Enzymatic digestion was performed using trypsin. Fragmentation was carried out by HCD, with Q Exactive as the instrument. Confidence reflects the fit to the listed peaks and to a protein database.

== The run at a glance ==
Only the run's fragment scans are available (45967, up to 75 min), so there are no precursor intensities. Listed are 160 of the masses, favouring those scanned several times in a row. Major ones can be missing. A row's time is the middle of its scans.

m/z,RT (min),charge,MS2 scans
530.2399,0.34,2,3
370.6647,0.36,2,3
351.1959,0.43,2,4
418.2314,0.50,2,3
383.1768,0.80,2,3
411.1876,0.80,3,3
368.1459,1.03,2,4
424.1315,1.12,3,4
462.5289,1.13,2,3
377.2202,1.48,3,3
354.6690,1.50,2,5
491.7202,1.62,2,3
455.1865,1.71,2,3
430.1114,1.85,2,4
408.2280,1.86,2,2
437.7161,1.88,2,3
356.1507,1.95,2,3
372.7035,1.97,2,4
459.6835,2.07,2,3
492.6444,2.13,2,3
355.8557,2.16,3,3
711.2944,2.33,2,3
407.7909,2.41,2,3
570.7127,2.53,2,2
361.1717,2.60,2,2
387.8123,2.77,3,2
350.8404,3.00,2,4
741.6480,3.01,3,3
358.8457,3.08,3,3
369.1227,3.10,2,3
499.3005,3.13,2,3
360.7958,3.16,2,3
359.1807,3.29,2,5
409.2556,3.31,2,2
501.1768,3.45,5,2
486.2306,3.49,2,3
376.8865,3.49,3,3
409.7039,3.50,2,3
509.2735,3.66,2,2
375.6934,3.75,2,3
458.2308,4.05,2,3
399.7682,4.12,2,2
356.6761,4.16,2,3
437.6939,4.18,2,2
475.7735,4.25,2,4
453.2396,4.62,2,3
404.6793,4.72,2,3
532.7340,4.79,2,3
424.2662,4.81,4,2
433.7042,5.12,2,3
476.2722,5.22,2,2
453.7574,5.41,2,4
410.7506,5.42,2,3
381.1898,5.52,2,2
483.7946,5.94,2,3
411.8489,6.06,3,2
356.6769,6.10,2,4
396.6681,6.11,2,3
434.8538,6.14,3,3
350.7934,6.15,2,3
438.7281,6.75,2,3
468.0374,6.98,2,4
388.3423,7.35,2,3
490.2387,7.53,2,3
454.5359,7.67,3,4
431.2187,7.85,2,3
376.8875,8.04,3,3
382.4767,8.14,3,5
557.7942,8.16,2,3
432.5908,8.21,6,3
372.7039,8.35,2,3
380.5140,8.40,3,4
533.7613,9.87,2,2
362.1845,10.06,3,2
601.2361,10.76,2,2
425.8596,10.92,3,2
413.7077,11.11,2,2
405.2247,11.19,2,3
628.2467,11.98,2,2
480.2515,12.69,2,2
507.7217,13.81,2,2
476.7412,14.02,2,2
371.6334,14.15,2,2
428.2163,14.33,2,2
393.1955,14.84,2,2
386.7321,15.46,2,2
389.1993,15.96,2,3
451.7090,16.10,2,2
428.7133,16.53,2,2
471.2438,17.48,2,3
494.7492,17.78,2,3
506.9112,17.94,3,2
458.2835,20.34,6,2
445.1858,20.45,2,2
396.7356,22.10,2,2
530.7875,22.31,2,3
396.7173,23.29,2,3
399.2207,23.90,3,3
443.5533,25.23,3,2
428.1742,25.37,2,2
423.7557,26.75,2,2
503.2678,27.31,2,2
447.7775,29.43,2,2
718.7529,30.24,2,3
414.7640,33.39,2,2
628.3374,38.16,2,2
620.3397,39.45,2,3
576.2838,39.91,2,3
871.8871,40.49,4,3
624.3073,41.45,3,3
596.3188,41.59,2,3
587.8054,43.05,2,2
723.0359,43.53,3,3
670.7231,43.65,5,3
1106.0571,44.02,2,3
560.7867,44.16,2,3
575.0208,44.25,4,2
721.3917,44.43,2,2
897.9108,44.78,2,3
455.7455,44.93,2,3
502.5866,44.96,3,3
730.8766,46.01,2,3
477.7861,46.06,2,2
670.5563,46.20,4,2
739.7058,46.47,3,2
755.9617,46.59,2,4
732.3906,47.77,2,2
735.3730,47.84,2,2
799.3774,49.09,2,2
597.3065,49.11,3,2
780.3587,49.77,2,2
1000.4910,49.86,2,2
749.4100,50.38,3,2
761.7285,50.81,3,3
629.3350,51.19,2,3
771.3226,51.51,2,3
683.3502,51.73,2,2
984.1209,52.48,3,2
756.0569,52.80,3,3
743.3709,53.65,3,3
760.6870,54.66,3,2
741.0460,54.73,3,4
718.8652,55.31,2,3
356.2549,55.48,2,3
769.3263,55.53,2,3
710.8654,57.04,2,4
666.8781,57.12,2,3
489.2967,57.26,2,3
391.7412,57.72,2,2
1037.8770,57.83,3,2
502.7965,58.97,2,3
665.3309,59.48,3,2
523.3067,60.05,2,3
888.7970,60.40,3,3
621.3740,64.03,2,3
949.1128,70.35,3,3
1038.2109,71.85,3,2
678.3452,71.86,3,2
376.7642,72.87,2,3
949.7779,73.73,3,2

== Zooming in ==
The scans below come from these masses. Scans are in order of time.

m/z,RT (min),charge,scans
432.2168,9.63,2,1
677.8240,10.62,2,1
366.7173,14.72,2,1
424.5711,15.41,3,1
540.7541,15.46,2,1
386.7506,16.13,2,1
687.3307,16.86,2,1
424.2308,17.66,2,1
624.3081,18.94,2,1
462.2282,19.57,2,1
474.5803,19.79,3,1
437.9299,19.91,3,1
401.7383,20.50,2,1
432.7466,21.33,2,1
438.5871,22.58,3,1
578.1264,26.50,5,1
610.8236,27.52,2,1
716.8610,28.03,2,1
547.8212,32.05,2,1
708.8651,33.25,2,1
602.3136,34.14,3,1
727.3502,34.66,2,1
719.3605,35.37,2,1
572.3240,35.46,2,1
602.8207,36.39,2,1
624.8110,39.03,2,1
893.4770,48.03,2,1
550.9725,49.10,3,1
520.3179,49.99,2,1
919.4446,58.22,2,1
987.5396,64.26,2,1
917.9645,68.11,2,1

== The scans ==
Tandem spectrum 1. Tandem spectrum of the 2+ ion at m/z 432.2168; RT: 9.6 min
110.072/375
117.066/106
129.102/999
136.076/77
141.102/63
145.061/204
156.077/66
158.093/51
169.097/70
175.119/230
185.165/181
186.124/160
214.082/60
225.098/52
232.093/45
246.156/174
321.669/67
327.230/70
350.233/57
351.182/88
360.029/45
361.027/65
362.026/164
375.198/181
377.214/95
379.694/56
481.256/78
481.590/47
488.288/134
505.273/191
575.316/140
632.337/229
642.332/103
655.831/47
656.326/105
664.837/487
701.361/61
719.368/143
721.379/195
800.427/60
Rank 1: SGSGSIEAR
Certainty: 99%
Competing matches: none
Assigned peaks: 175.119 (y1), 246.156 (y2), 375.198 (y3), 488.288 (y4), 575.316 (y5), 632.337 (y6), 719.368 (y7), 145.061 (b2), 232.093 (b3), 158.093 (y1-NH3), 701.361 (y7-H2O), 351.182 (y7-H2O^2), 379.694 (y8-H2O^2), 214.082 (b3-H2O), 117.066 (a2)

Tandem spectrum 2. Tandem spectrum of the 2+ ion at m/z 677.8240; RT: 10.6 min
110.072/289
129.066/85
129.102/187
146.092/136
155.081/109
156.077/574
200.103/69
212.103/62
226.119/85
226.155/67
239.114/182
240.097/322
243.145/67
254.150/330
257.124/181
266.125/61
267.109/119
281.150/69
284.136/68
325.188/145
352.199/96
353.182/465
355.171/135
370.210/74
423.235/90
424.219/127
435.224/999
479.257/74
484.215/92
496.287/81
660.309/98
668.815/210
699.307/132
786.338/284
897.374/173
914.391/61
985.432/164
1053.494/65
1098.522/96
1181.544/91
Rank 1: QQLAQSSQEAQH
Certainty: 99%
Competing matches: none
Assigned peaks: 156.077 (y1), 284.136 (y2), 355.171 (y3), 484.215 (y4), 699.307 (y6), 786.338 (y7), 914.391 (y8), 985.432 (y9), 1098.522 (y10), 257.124 (b2), 370.210 (b3), 266.125 (y2-H2O), 267.109 (y2-NH3), 897.374 (y8-NH3), 239.114 (b2-H2O), 240.097 (b2-NH3), 352.199 (b3-H2O), 353.182 (b3-NH3), 423.235 (b4-H2O), 424.219 (b4-NH3), 1053.494 (b10-H2O), 1181.544 (b11-H2O), 668.815 (precursor-H2O^2), 200.103 (internal-AQ), 110.072 (Imm-H)

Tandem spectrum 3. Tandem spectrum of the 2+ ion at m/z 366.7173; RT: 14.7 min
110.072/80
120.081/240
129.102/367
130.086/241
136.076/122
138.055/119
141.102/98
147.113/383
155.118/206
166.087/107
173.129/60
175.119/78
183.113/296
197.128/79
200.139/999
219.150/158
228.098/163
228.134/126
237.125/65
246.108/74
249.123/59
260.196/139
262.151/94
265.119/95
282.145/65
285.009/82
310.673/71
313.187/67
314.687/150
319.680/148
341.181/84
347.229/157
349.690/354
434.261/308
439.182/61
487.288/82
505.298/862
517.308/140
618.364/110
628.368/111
Rank 1: NLASSIK
Certainty: 90%
Competing matches: none
Assigned peaks: 147.113 (y1), 260.196 (y2), 347.229 (y3), 434.261 (y4), 505.298 (y5), 228.134 (b2), 129.102 (y1-H2O), 130.086 (y1-NH3), 487.288 (y5-H2O), 282.145 (b3-NH3), 200.139 (a2), 228.098 (internal-ASS-H2O), 246.108 (internal-ASS)

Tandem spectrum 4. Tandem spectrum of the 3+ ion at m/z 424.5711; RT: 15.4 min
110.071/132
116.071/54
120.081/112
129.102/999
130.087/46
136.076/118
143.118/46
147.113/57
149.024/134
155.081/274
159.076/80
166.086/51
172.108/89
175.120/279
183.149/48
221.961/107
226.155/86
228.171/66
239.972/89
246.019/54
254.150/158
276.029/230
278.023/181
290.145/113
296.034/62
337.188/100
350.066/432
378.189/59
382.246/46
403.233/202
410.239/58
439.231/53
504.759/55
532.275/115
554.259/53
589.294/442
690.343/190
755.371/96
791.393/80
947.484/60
Rank 1: VKPGVTTGELDR
Certainty: 99%
Competing matches: none
Assigned peaks: 175.120 (y1), 290.145 (y2), 403.233 (y3), 532.275 (y4), 589.294 (y5), 690.343 (y6), 791.393 (y7), 947.484 (y9), 228.171 (b2), 382.246 (b4), 254.150 (internal-PGV)

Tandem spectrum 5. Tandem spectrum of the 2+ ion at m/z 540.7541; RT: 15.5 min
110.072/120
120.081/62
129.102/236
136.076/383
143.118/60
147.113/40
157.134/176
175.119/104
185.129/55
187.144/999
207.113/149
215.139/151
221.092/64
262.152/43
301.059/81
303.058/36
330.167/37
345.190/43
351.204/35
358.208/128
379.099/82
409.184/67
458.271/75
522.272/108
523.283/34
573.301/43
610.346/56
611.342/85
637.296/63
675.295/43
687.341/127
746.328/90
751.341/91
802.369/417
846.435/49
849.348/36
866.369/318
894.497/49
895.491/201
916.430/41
Rank 1: YGLASDDPNK picked at isotope +1
Certainty: 90%
Competing matches: none
Assigned peaks: 147.113 (y1), 358.208 (y3), 675.295 (y6), 746.328 (y7), 916.430 (y9), 221.092 (b2), 129.102 (y1-H2O), 136.076 (Imm-Y)

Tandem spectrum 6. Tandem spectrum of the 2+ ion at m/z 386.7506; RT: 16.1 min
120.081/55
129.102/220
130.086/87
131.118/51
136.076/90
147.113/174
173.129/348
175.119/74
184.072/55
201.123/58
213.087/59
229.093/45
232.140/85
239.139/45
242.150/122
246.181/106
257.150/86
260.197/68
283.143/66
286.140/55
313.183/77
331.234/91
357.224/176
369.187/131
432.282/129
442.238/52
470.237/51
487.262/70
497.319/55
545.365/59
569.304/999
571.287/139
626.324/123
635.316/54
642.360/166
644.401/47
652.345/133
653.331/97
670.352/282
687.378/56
Rank 1: KLGIDVK
Certainty: 75%
Competing matches: none
Assigned peaks: 147.113 (y1), 246.181 (y2), 644.401 (y6), 129.102 (y1-H2O), 130.086 (y1-NH3), 257.150 (y5-H2O^2)

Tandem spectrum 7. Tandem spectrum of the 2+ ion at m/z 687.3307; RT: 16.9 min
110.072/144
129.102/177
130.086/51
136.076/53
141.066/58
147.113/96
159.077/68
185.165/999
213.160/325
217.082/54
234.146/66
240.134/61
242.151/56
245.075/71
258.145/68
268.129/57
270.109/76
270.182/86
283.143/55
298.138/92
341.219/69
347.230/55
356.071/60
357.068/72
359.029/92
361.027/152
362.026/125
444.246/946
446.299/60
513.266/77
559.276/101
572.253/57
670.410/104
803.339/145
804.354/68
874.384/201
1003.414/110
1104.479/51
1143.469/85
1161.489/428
Rank 1: LVGTEADEDPAEK
Certainty: 99%
Competing matches: none
Assigned peaks: 147.113 (y1), 444.246 (y4), 559.276 (y5), 803.339 (y7), 874.384 (y8), 1003.414 (y9), 1104.479 (y10), 1161.489 (y11), 213.160 (b2), 270.182 (b3), 129.102 (y1-H2O), 130.086 (y1-NH3), 258.145 (y2-H2O), 1143.469 (y11-H2O), 572.253 (y11-H2O^2), 185.165 (a2), 141.066 (internal-GT-H2O), 159.077 (internal-GT), 217.082 (internal-DE-CO), 245.075 (internal-DE), 298.138 (internal-PAE)

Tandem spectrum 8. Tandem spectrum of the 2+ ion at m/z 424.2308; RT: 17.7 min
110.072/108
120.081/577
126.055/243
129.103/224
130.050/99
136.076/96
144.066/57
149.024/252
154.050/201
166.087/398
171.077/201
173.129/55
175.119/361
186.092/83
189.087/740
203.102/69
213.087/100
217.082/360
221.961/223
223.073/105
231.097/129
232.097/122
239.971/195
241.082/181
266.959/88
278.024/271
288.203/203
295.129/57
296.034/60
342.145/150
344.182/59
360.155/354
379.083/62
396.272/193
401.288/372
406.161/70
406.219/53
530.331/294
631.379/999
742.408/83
Rank 1: SETEILR
Certainty: 85%
Competing matches: none
Assigned peaks: 175.119 (y1), 288.203 (y2), 401.288 (y3), 530.331 (y4), 631.379 (y5), 217.082 (b2), 742.408 (y6-H2O), 189.087 (a2), 344.182 (internal-TEI)

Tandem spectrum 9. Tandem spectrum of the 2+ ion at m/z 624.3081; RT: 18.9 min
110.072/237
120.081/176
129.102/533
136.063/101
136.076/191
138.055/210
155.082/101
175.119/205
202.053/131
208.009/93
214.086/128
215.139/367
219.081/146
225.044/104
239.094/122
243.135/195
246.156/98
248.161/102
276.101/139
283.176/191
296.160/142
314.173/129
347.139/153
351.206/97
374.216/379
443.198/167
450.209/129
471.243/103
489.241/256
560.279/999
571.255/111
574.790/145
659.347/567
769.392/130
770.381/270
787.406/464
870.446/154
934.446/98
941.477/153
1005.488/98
Rank 1: ELAM(ox)QVADQAR
Certainty: 99%
Competing matches: none
Assigned peaks: 175.119 (y1), 246.156 (y2), 374.216 (y3), 489.241 (y4), 560.279 (y5), 659.347 (y6), 787.406 (y7), 934.446 (y8), 1005.488 (y9), 243.135 (b2), 314.173 (b3), 769.392 (y7-H2O), 770.381 (y7-NH3), 870.446 (y8-CH4SO), 941.477 (y9-CH4SO), 296.160 (b3-H2O), 443.198 (b4-H2O), 571.255 (b5-H2O), 215.139 (a2), 219.081 (internal-AM(ox)), 276.101 (internal-M(ox)Q), 347.139 (internal-AM(ox)Q)

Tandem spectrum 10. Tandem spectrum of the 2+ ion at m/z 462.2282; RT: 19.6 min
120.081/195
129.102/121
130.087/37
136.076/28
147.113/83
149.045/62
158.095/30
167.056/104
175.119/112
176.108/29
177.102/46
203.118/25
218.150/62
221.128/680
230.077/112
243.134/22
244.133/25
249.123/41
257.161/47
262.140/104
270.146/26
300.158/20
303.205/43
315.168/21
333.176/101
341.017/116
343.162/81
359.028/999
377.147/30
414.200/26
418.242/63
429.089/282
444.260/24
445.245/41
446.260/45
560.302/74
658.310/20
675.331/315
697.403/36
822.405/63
Rank 1: TFDNLADK
Certainty: 99%
Competing matches: none
Assigned peaks: 147.113 (y1), 262.140 (y2), 333.176 (y3), 446.260 (y4), 560.302 (y5), 675.331 (y6), 822.405 (y7), 249.123 (b2), 129.102 (y1-H2O), 130.087 (y1-NH3), 315.168 (y3-H2O), 658.310 (y6-NH3), 221.128 (a2), 230.077 (internal-DN), 343.162 (internal-DNL), 377.147 (internal-FDN), 414.200 (internal-DNLA), 120.081 (Imm-F)

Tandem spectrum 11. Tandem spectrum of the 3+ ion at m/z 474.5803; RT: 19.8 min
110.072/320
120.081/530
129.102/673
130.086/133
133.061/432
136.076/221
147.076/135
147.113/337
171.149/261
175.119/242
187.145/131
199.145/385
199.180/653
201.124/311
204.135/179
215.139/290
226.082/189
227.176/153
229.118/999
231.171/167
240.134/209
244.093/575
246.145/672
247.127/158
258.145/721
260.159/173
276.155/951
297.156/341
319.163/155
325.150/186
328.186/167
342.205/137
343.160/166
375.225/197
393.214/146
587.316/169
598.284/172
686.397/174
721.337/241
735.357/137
Rank 1: IIESMIHAAHN(deam)GK
Certainty: 90%
Competing matches: none
Assigned peaks: 147.113 (y1), 204.135 (y2), 319.163 (y3), 735.357 (y7), 227.176 (b2), 129.102 (y1-H2O), 130.086 (y1-NH3), 199.180 (a2), 110.072 (Imm-H)

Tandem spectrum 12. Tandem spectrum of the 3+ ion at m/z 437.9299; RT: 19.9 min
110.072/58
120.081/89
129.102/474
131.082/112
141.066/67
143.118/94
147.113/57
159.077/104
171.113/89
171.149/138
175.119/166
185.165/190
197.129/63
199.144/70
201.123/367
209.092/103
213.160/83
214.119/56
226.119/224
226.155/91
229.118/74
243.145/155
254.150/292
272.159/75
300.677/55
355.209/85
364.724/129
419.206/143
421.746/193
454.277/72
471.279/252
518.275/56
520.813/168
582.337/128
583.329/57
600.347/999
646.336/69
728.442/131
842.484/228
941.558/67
Rank 1: GTLVVNKPQSLR
Certainty: 99%
Competing matches: none
Assigned peaks: 175.119 (y1), 600.347 (y5), 300.677 (y5^2), 728.442 (y6), 364.724 (y6^2), 842.484 (y7), 421.746 (y7^2), 941.558 (y8), 471.279 (y8^2), 520.813 (y9^2), 159.077 (b2), 272.159 (b3), 243.145 (y4-H2O^2), 582.337 (y5-H2O), 141.066 (b2-H2O), 254.150 (b3-H2O), 131.082 (a2), 171.149 (internal-VV-CO), 185.165 (internal-LV-CO), 199.144 (internal-VV), 201.123 (internal-SL), 213.160 (internal-LV), 214.119 (internal-VN), 226.119 (internal-PQ), 226.155 (internal-KP)

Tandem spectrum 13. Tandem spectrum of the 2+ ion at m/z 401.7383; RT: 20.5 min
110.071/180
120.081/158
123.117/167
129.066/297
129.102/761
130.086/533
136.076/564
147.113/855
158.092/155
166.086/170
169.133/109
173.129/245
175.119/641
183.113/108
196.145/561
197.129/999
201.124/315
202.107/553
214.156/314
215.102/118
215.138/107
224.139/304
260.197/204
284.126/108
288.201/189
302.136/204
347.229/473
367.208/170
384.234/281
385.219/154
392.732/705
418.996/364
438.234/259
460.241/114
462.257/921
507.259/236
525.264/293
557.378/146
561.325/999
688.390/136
Rank 1: QIVDSLK
Certainty: 95%
Competing matches: none
Assigned peaks: 147.113 (y1), 260.197 (y2), 347.229 (y3), 462.257 (y4), 561.325 (y5), 129.102 (y1-H2O), 130.086 (y1-NH3), 224.139 (b2-H2O), 438.234 (b4-H2O), 525.264 (b5-H2O), 214.156 (a2), 392.732 (precursor-H2O^2), 173.129 (internal-SL-CO), 183.113 (internal-SL-H2O), 201.124 (internal-SL), 215.102 (internal-VD), 284.126 (internal-VDS-H2O), 302.136 (internal-VDS)

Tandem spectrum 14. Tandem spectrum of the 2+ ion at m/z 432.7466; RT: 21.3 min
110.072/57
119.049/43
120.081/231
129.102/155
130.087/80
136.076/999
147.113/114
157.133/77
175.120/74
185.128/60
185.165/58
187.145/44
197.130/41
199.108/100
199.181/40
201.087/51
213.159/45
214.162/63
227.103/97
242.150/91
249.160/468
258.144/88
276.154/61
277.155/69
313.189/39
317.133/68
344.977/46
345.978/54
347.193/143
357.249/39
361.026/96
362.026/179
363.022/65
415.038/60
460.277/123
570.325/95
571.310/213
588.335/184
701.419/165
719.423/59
Rank 1: YLQLAEK
Certainty: 99%
Competing matches: none
Assigned peaks: 147.113 (y1), 276.154 (y2), 347.193 (y3), 460.277 (y4), 588.335 (y5), 701.419 (y6), 277.155 (b2), 129.102 (y1-H2O), 130.087 (y1-NH3), 258.144 (y2-H2O), 570.325 (y5-H2O), 571.310 (y5-NH3), 249.160 (a2), 157.133 (internal-LA-CO), 185.128 (internal-LA), 201.087 (internal-AE), 242.150 (internal-LQ), 313.189 (internal-QLA), 136.076 (Imm-Y)

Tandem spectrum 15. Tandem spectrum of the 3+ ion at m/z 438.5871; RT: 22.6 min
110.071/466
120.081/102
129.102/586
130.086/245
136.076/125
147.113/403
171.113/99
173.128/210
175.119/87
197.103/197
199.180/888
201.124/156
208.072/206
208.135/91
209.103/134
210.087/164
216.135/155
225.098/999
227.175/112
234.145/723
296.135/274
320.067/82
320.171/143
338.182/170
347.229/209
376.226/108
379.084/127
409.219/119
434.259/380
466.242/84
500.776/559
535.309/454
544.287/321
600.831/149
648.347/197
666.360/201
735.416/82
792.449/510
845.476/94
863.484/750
Rank 1: LISHAGSLTSLSK
Certainty: 99%
Competing matches: none
Assigned peaks: 147.113 (y1), 234.145 (y2), 347.229 (y3), 434.259 (y4), 535.309 (y5), 735.416 (y7), 792.449 (y8), 863.484 (y9), 500.776 (y10^2), 544.287 (y11^2), 600.831 (y12^2), 227.175 (b2), 666.360 (b7), 129.102 (y1-H2O), 130.086 (y1-NH3), 216.135 (y2-H2O), 845.476 (y9-H2O), 648.347 (b7-H2O), 199.180 (a2), 173.128 (internal-IS-CO), 197.103 (internal-SH-CO), 201.124 (internal-IS), 209.103 (internal-HA), 225.098 (internal-SH), 296.135 (internal-SHA), 320.171 (internal-ISH-H2O), 338.182 (internal-ISH), 409.219 (internal-ISHA), 110.071 (Imm-H)

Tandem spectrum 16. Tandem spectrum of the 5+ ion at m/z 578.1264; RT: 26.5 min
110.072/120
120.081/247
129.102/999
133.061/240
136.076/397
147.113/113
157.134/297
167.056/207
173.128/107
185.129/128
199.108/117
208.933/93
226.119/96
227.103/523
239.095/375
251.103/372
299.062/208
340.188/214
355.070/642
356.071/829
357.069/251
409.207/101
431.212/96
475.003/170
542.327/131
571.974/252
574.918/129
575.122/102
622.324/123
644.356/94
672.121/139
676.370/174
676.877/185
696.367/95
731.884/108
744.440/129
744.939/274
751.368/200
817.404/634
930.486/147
Rank 1: not identified

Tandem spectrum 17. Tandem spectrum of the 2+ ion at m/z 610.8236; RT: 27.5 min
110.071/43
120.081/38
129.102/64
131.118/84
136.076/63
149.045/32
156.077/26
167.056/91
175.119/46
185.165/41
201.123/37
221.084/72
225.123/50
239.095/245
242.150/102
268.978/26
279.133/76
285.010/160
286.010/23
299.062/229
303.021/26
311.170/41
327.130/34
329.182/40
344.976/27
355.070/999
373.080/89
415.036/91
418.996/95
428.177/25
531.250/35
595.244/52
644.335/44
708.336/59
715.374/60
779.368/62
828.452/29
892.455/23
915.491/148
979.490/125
Rank 1: LQSLAIAM(ox)SDR
Certainty: 99%
Competing matches: none
Assigned peaks: 175.119 (y1), 595.244 (y5), 708.336 (y6), 779.368 (y7), 892.455 (y8), 979.490 (y9), 242.150 (b2), 329.182 (b3), 531.250 (y5-CH4SO), 644.335 (y6-CH4SO), 715.374 (y7-CH4SO), 828.452 (y8-CH4SO), 915.491 (y9-CH4SO), 225.123 (b2-NH3), 311.170 (b3-H2O)

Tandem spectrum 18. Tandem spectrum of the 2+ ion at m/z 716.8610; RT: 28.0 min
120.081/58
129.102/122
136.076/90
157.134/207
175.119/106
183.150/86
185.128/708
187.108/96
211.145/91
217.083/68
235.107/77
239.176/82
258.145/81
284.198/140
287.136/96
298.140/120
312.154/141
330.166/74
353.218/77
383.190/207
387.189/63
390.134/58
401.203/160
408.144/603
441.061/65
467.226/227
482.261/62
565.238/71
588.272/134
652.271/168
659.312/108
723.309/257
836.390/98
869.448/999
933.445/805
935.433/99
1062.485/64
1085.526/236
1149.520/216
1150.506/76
Rank 1: LAVSEPLASENM(ox)R
Certainty: 99%
Competing matches: none
Assigned peaks: 175.119 (y1), 565.238 (y4), 652.271 (y5), 723.309 (y6), 836.390 (y7), 933.445 (y8), 467.226 (y8^2), 1062.485 (y9), 1149.520 (y10), 185.128 (b2), 284.198 (b3), 588.272 (y5-CH4SO), 659.312 (y6-CH4SO), 869.448 (y8-CH4SO), 1085.526 (y10-CH4SO), 353.218 (b4-H2O), 482.261 (b5-H2O), 157.134 (a2), 183.150 (internal-PL-CO), 187.108 (internal-VS), 211.145 (internal-PL), 217.083 (internal-SE), 258.145 (internal-AVS), 387.189 (internal-AVSE), 401.203 (internal-LASE)

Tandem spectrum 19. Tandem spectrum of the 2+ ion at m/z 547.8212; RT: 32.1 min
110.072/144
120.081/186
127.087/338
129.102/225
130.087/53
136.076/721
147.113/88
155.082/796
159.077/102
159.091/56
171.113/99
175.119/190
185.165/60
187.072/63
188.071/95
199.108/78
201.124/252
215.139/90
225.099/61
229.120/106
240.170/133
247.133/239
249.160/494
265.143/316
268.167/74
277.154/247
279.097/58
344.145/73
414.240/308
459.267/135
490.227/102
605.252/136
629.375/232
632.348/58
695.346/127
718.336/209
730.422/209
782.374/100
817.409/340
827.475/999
Rank 1: GPIPTGIGAGVR
Certainty: 95%
Competing matches: none
Assigned peaks: 175.119 (y1), 459.267 (y5), 629.375 (y7), 730.422 (y8), 827.475 (y9), 414.240 (y9^2), 155.082 (b2), 268.167 (b3), 127.087 (a2), 240.170 (a3), 159.077 (internal-TG), 171.113 (internal-GI), 199.108 (internal-PT)

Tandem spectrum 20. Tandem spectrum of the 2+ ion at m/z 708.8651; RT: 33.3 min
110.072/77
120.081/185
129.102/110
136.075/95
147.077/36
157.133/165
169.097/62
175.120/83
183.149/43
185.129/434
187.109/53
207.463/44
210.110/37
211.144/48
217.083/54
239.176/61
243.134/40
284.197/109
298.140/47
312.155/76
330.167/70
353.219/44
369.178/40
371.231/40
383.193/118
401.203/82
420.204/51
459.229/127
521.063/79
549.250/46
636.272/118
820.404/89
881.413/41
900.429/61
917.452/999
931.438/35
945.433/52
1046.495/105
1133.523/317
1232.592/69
Compared with scan 18, this peptide measures about 15.99 Da lighter. Shared peaks include that scan's b2, b3 and y1. Shifted by that mass, divided by the ion's charge: scan 18's y4 to 549.250, y5 to 636.272, y7 to 820.404, y8 to 917.452, y8^2 to 459.229.
Rank 1: LAVSEPLASENMR
Certainty: 99%
Competing matches: none
Assigned peaks: 175.120 (y1), 420.204 (y3), 549.250 (y4), 636.272 (y5), 820.404 (y7), 917.452 (y8), 459.229 (y8^2), 1046.495 (y9), 1133.523 (y10), 1232.592 (y11), 185.129 (b2), 284.197 (b3), 371.231 (b4), 900.429 (y8-NH3), 353.219 (b4-H2O), 157.133 (a2), 169.097 (internal-VS-H2O), 183.149 (internal-PL-CO), 187.109 (internal-VS), 211.144 (internal-PL), 217.083 (internal-SE), 401.203 (internal-LASE)

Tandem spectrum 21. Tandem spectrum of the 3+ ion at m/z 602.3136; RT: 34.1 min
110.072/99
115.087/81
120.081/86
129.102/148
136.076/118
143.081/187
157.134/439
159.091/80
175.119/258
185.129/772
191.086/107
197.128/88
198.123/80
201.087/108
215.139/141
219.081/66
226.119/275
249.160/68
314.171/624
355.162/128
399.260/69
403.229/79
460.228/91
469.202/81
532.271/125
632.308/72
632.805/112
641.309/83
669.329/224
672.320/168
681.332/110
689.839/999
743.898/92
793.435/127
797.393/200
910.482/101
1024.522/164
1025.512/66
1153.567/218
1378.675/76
Rank 1: LAEIPQENIQHELDR
Certainty: 99%
Competing matches: none
Assigned peaks: 175.119 (y1), 403.229 (y3), 532.271 (y4), 669.329 (y5), 797.393 (y6), 910.482 (y7), 1024.522 (y8), 1153.567 (y9), 641.309 (y10^2), 1378.675 (y11), 689.839 (y11^2), 185.129 (b2), 314.171 (b3), 632.308 (y10-H2O^2), 632.805 (y10-NH3^2), 681.332 (y11-NH3^2), 157.134 (a2), 198.123 (internal-PQ-CO), 201.087 (internal-AE), 226.119 (internal-PQ), 355.162 (internal-PQE), 469.202 (internal-PQEN), 110.072 (Imm-H)

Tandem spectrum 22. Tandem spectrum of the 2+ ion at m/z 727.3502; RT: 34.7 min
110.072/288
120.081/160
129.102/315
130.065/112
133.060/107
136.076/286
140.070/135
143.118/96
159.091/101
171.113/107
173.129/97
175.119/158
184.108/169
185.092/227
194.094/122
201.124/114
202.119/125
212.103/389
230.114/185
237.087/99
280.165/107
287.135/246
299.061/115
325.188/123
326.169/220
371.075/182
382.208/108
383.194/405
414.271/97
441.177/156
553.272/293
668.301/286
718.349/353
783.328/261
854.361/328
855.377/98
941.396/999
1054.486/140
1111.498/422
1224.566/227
Rank 1: QTLGLSADDSFGSR
Certainty: 99%
Competing matches: none
Assigned peaks: 175.119 (y1), 553.272 (y5), 668.301 (y6), 783.328 (y7), 854.361 (y8), 941.396 (y9), 1054.486 (y10), 1111.498 (y11), 230.114 (b2), 212.103 (b2-H2O), 325.188 (b3-H2O), 326.169 (b3-NH3), 382.208 (b4-H2O), 383.194 (b4-NH3), 202.119 (a2), 718.349 (precursor-H2O^2), 143.118 (internal-LG-CO), 171.113 (internal-LG), 173.129 (internal-LS-CO), 201.124 (internal-LS), 120.081 (Imm-F)

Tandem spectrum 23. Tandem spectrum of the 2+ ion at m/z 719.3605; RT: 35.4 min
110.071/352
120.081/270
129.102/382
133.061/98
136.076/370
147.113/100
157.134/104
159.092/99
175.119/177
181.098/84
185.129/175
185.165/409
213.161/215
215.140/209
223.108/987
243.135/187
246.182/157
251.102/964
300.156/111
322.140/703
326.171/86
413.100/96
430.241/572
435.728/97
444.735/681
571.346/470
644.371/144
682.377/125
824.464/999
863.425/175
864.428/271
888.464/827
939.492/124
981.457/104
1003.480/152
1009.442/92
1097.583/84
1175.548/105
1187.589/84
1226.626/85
Rank 1: SYALDPM(ox)TLPSAR
Certainty: 99%
Competing matches: none
Assigned peaks: 175.119 (y1), 430.241 (y4), 644.371 (y6), 888.464 (y8), 444.735 (y8^2), 1003.480 (y9), 251.102 (b2), 322.140 (b3), 824.464 (y8-CH4SO), 435.728 (y8-H2O^2), 939.492 (y9-CH4SO), 223.108 (a2), 157.134 (internal-AL-CO), 185.129 (internal-AL), 215.140 (internal-TL), 300.156 (internal-ALD), 326.171 (internal-LDP), 136.076 (Imm-Y)

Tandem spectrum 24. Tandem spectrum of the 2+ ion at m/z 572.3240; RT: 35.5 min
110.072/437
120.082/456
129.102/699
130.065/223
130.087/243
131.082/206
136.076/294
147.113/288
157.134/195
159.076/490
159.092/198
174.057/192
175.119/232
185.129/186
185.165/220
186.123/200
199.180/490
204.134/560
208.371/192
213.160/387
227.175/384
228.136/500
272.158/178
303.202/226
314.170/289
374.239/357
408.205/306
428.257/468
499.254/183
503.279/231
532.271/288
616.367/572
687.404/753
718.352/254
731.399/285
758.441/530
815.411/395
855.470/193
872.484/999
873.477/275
Rank 1: TGINAALEAVGK
Certainty: 99%
Competing matches: none
Assigned peaks: 147.113 (y1), 204.134 (y2), 303.202 (y3), 374.239 (y4), 503.279 (y5), 616.367 (y6), 687.404 (y7), 758.441 (y8), 872.484 (y9), 159.076 (b2), 272.158 (b3), 129.102 (y1-H2O), 130.087 (y1-NH3), 186.123 (y2-H2O), 131.082 (a2), 157.134 (internal-AL-CO), 185.129 (internal-AL), 228.136 (internal-IN), 314.170 (internal-ALE)

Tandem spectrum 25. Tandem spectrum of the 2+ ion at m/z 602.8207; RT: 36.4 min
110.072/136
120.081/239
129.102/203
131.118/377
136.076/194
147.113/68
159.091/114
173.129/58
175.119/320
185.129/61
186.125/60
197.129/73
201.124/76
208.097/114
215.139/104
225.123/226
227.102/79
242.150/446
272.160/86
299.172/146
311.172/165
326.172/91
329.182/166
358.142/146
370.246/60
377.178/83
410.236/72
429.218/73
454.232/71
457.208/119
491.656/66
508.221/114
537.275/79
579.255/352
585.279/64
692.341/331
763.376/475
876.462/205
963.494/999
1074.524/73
Against scan 17, the neutral mass is about 16.01 Da lighter. Shared peaks include that scan's b2, b3 and y1. Shifted by that mass: that scan's y6 to 692.341, y7 to 763.376, y8 to 876.462, y9 to 963.494.
Rank 1: LQSLAIAMSDR
Certainty: 99%
Competing matches: none
Assigned peaks: 175.119 (y1), 377.178 (y3), 508.221 (y4), 579.255 (y5), 692.341 (y6), 763.376 (y7), 876.462 (y8), 963.494 (y9), 242.150 (b2), 329.182 (b3), 1074.524 (y10-NH3), 537.275 (y10-H2O^2), 225.123 (b2-NH3), 311.172 (b3-H2O), 173.129 (internal-SL-CO), 185.129 (internal-LA), 201.124 (internal-SL), 272.160 (internal-SLA)

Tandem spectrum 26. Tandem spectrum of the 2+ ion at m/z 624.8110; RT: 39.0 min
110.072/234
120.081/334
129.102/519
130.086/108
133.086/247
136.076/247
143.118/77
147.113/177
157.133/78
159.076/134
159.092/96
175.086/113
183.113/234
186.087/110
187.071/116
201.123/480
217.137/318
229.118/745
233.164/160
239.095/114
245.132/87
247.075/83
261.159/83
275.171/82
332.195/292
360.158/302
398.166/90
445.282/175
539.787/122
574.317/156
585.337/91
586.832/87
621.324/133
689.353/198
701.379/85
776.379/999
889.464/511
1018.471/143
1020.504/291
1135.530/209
Rank 1: LDMLSDELGQK
Certainty: 99%
Competing matches: none
Assigned peaks: 147.113 (y1), 275.171 (y2), 332.195 (y3), 445.282 (y4), 574.317 (y5), 689.353 (y6), 776.379 (y7), 889.464 (y8), 1020.504 (y9), 1135.530 (y10), 229.118 (b2), 360.158 (b3), 129.102 (y1-H2O), 130.086 (y1-NH3), 201.123 (a2), 186.087 (internal-GQ), 217.137 (internal-ML-CO), 245.132 (internal-ML), 247.075 (internal-DM)

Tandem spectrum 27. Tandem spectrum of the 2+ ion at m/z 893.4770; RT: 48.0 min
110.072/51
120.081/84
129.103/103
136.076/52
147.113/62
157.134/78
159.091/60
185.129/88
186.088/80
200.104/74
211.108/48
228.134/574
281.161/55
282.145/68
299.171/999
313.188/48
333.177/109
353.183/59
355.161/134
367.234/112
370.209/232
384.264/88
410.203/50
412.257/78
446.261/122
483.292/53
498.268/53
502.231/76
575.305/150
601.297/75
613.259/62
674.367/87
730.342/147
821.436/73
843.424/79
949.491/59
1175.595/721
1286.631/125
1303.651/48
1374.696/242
Rank 1: LNAIAQPEQFVEIGEK
Certainty: 99%
Competing matches: none
Assigned peaks: 147.113 (y1), 333.177 (y3), 446.261 (y4), 575.305 (y5), 674.367 (y6), 821.436 (y7), 949.491 (y8), 1175.595 (y10), 1303.651 (y11), 1374.696 (y12), 228.134 (b2), 299.171 (b3), 412.257 (b4), 483.292 (b5), 129.103 (y1-H2O), 1286.631 (y11-NH3), 211.108 (b2-NH3), 281.161 (b3-H2O), 282.145 (b3-NH3), 157.134 (internal-AI-CO), 185.129 (internal-AI), 186.088 (internal-NA), 200.104 (internal-AQ), 313.188 (internal-IAQ), 355.161 (internal-QPE), 370.209 (internal-NAIA), 502.231 (internal-PEQF), 601.297 (internal-PEQFV), 730.342 (internal-PEQFVE), 120.081 (Imm-F)

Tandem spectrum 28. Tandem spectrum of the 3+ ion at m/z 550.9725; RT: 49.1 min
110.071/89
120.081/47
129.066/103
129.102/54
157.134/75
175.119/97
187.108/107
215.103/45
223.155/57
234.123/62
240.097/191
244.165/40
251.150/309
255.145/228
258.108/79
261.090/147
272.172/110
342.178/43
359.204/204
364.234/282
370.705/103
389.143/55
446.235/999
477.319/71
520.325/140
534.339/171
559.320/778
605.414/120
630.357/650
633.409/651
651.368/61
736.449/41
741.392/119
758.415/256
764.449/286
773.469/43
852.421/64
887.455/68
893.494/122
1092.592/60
Rank 1: LHILGVMEQAISSPR
Certainty: 99%
Competing matches: none
Assigned peaks: 175.119 (y1), 272.172 (y2), 359.204 (y3), 446.235 (y4), 559.320 (y5), 630.357 (y6), 758.415 (y7), 887.455 (y8), 251.150 (b2), 364.234 (b3), 477.319 (b4), 534.339 (b5), 633.409 (b6), 764.449 (b7), 893.494 (b8), 1092.592 (b10), 255.145 (y2-NH3), 342.178 (y3-NH3), 741.392 (y7-NH3), 370.705 (y7-H2O^2), 223.155 (a2), 605.414 (a6), 736.449 (a7), 240.097 (internal-EQ-H2O), 258.108 (internal-EQ), 261.090 (internal-ME), 110.071 (Imm-H)

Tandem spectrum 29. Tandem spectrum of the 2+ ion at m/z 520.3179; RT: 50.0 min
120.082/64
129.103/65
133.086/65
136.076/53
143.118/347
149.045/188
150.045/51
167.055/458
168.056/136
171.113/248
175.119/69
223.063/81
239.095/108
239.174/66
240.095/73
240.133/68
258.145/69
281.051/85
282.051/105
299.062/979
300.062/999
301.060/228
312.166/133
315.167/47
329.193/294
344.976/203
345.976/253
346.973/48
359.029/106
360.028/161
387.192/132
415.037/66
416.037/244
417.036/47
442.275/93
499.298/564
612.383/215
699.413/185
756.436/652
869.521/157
Rank 1: GLLGSLGLPGR
Certainty: 99%
Competing matches: none
Assigned peaks: 175.119 (y1), 329.193 (y3), 442.275 (y4), 499.298 (y5), 612.383 (y6), 699.413 (y7), 756.436 (y8), 869.521 (y9), 171.113 (b2), 312.166 (y3-NH3), 143.118 (a2), 240.133 (internal-LGS-H2O), 258.145 (internal-LGS), 315.167 (internal-GSLG)

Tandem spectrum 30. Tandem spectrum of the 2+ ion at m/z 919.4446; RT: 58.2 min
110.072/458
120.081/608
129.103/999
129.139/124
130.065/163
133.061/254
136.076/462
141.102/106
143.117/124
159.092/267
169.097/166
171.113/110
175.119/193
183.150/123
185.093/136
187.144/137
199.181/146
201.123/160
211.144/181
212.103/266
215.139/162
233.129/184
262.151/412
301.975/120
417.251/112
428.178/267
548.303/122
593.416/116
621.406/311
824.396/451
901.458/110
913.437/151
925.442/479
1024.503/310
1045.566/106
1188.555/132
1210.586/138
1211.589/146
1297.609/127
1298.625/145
Rank 1: LPTNDSWVTPFEFER
Certainty: 98%
Competing matches: none
Assigned peaks: 175.119 (y1), 824.396 (y6), 925.442 (y7), 1024.503 (y8), 1210.586 (y9), 1297.609 (y10), 211.144 (b2), 913.437 (b8), 183.150 (a2), 428.178 (internal-PTND), 120.081 (Imm-F), 159.092 (Imm-W), 1211.589 (y9 isotope)

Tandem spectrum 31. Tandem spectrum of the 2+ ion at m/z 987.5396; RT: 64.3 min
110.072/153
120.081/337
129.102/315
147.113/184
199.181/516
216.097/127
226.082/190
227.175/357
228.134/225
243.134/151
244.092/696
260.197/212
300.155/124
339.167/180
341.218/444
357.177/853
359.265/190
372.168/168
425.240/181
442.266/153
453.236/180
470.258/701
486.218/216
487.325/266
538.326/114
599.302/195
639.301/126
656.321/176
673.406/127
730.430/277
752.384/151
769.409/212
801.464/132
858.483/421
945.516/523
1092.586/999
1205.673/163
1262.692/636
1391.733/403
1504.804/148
Rank 1: IINELEGIFSGAGWQVLK
Certainty: 99%
Competing matches: none
Assigned peaks: 147.113 (y1), 260.197 (y2), 359.265 (y3), 487.325 (y4), 673.406 (y5), 730.430 (y6), 801.464 (y7), 858.483 (y8), 945.516 (y9), 1092.586 (y10), 1205.673 (y11), 1262.692 (y12), 1391.733 (y13), 1504.804 (y14), 227.175 (b2), 341.218 (b3), 470.258 (b4), 769.409 (b7), 129.102 (y1-H2O), 453.236 (b4-NH3), 752.384 (b7-NH3), 199.181 (a2), 442.266 (a4), 216.097 (internal-SGA), 226.082 (internal-NE-H2O), 228.134 (internal-IN), 243.134 (internal-EL), 244.092 (internal-NE), 300.155 (internal-LEG), 339.167 (internal-INE-H2O), 357.177 (internal-INE), 372.168 (internal-GWQ), 486.218 (internal-NELE), 120.081 (Imm-F)

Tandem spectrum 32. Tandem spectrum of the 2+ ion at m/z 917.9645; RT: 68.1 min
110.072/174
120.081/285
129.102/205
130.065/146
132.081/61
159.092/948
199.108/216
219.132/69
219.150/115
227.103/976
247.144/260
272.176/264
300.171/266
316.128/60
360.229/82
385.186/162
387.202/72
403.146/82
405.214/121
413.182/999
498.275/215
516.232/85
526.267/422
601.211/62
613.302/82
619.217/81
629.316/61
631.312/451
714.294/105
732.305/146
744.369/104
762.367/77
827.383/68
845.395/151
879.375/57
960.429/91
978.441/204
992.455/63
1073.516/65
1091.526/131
Rank 1: VFITDDATDLIPEWLS
Certainty: 99%
Competing matches: none
Assigned peaks: 219.132 (y2), 405.214 (y3), 631.312 (y5), 247.144 (b2), 360.229 (b3), 762.367 (b7), 978.441 (b9), 1091.526 (b10), 387.202 (y3-H2O), 613.302 (y5-H2O), 960.429 (b9-H2O), 1073.516 (b10-H2O), 219.150 (a2), 403.146 (internal-TDDA), 413.182 (internal-PEW), 526.267 (internal-IPEW), 120.081 (Imm-F), 159.092 (Imm-W)

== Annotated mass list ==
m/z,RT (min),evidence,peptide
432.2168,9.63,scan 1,SGSGSIEAR
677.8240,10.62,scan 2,QQLAQSSQEAQH
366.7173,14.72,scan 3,NLASSIK
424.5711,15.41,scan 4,VKPGVTTGELDR
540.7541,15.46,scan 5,YGLASDDPNK picked at isotope +1
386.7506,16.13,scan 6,KLGIDVK (uncertain)
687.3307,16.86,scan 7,LVGTEADEDPAEK
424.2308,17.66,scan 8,SETEILR
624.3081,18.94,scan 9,ELAM(ox)QVADQAR
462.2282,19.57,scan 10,TFDNLADK
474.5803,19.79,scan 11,IIESMIHAAHN(deam)GK
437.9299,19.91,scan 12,GTLVVNKPQSLR
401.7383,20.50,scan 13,QIVDSLK
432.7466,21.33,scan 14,YLQLAEK
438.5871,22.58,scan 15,LISHAGSLTSLSK
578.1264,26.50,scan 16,not assigned
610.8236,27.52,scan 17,LQSLAIAM(ox)SDR
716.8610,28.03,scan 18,LAVSEPLASENM(ox)R
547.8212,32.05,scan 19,GPIPTGIGAGVR
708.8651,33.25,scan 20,LAVSEPLASENMR
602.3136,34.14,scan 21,LAEIPQENIQHELDR
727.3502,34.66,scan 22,QTLGLSADDSFGSR
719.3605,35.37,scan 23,SYALDPM(ox)TLPSAR
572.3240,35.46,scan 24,TGINAALEAVGK
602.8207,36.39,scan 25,LQSLAIAMSDR
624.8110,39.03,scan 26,LDMLSDELGQK
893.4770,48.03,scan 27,LNAIAQPEQFVEIGEK
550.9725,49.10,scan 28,LHILGVMEQAISSPR
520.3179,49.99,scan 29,GLLGSLGLPGR
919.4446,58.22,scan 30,LPTNDSWVTPFEFER
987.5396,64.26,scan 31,IINELEGIFSGAGWQVLK
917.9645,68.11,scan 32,VFITDDATDLIPEWLS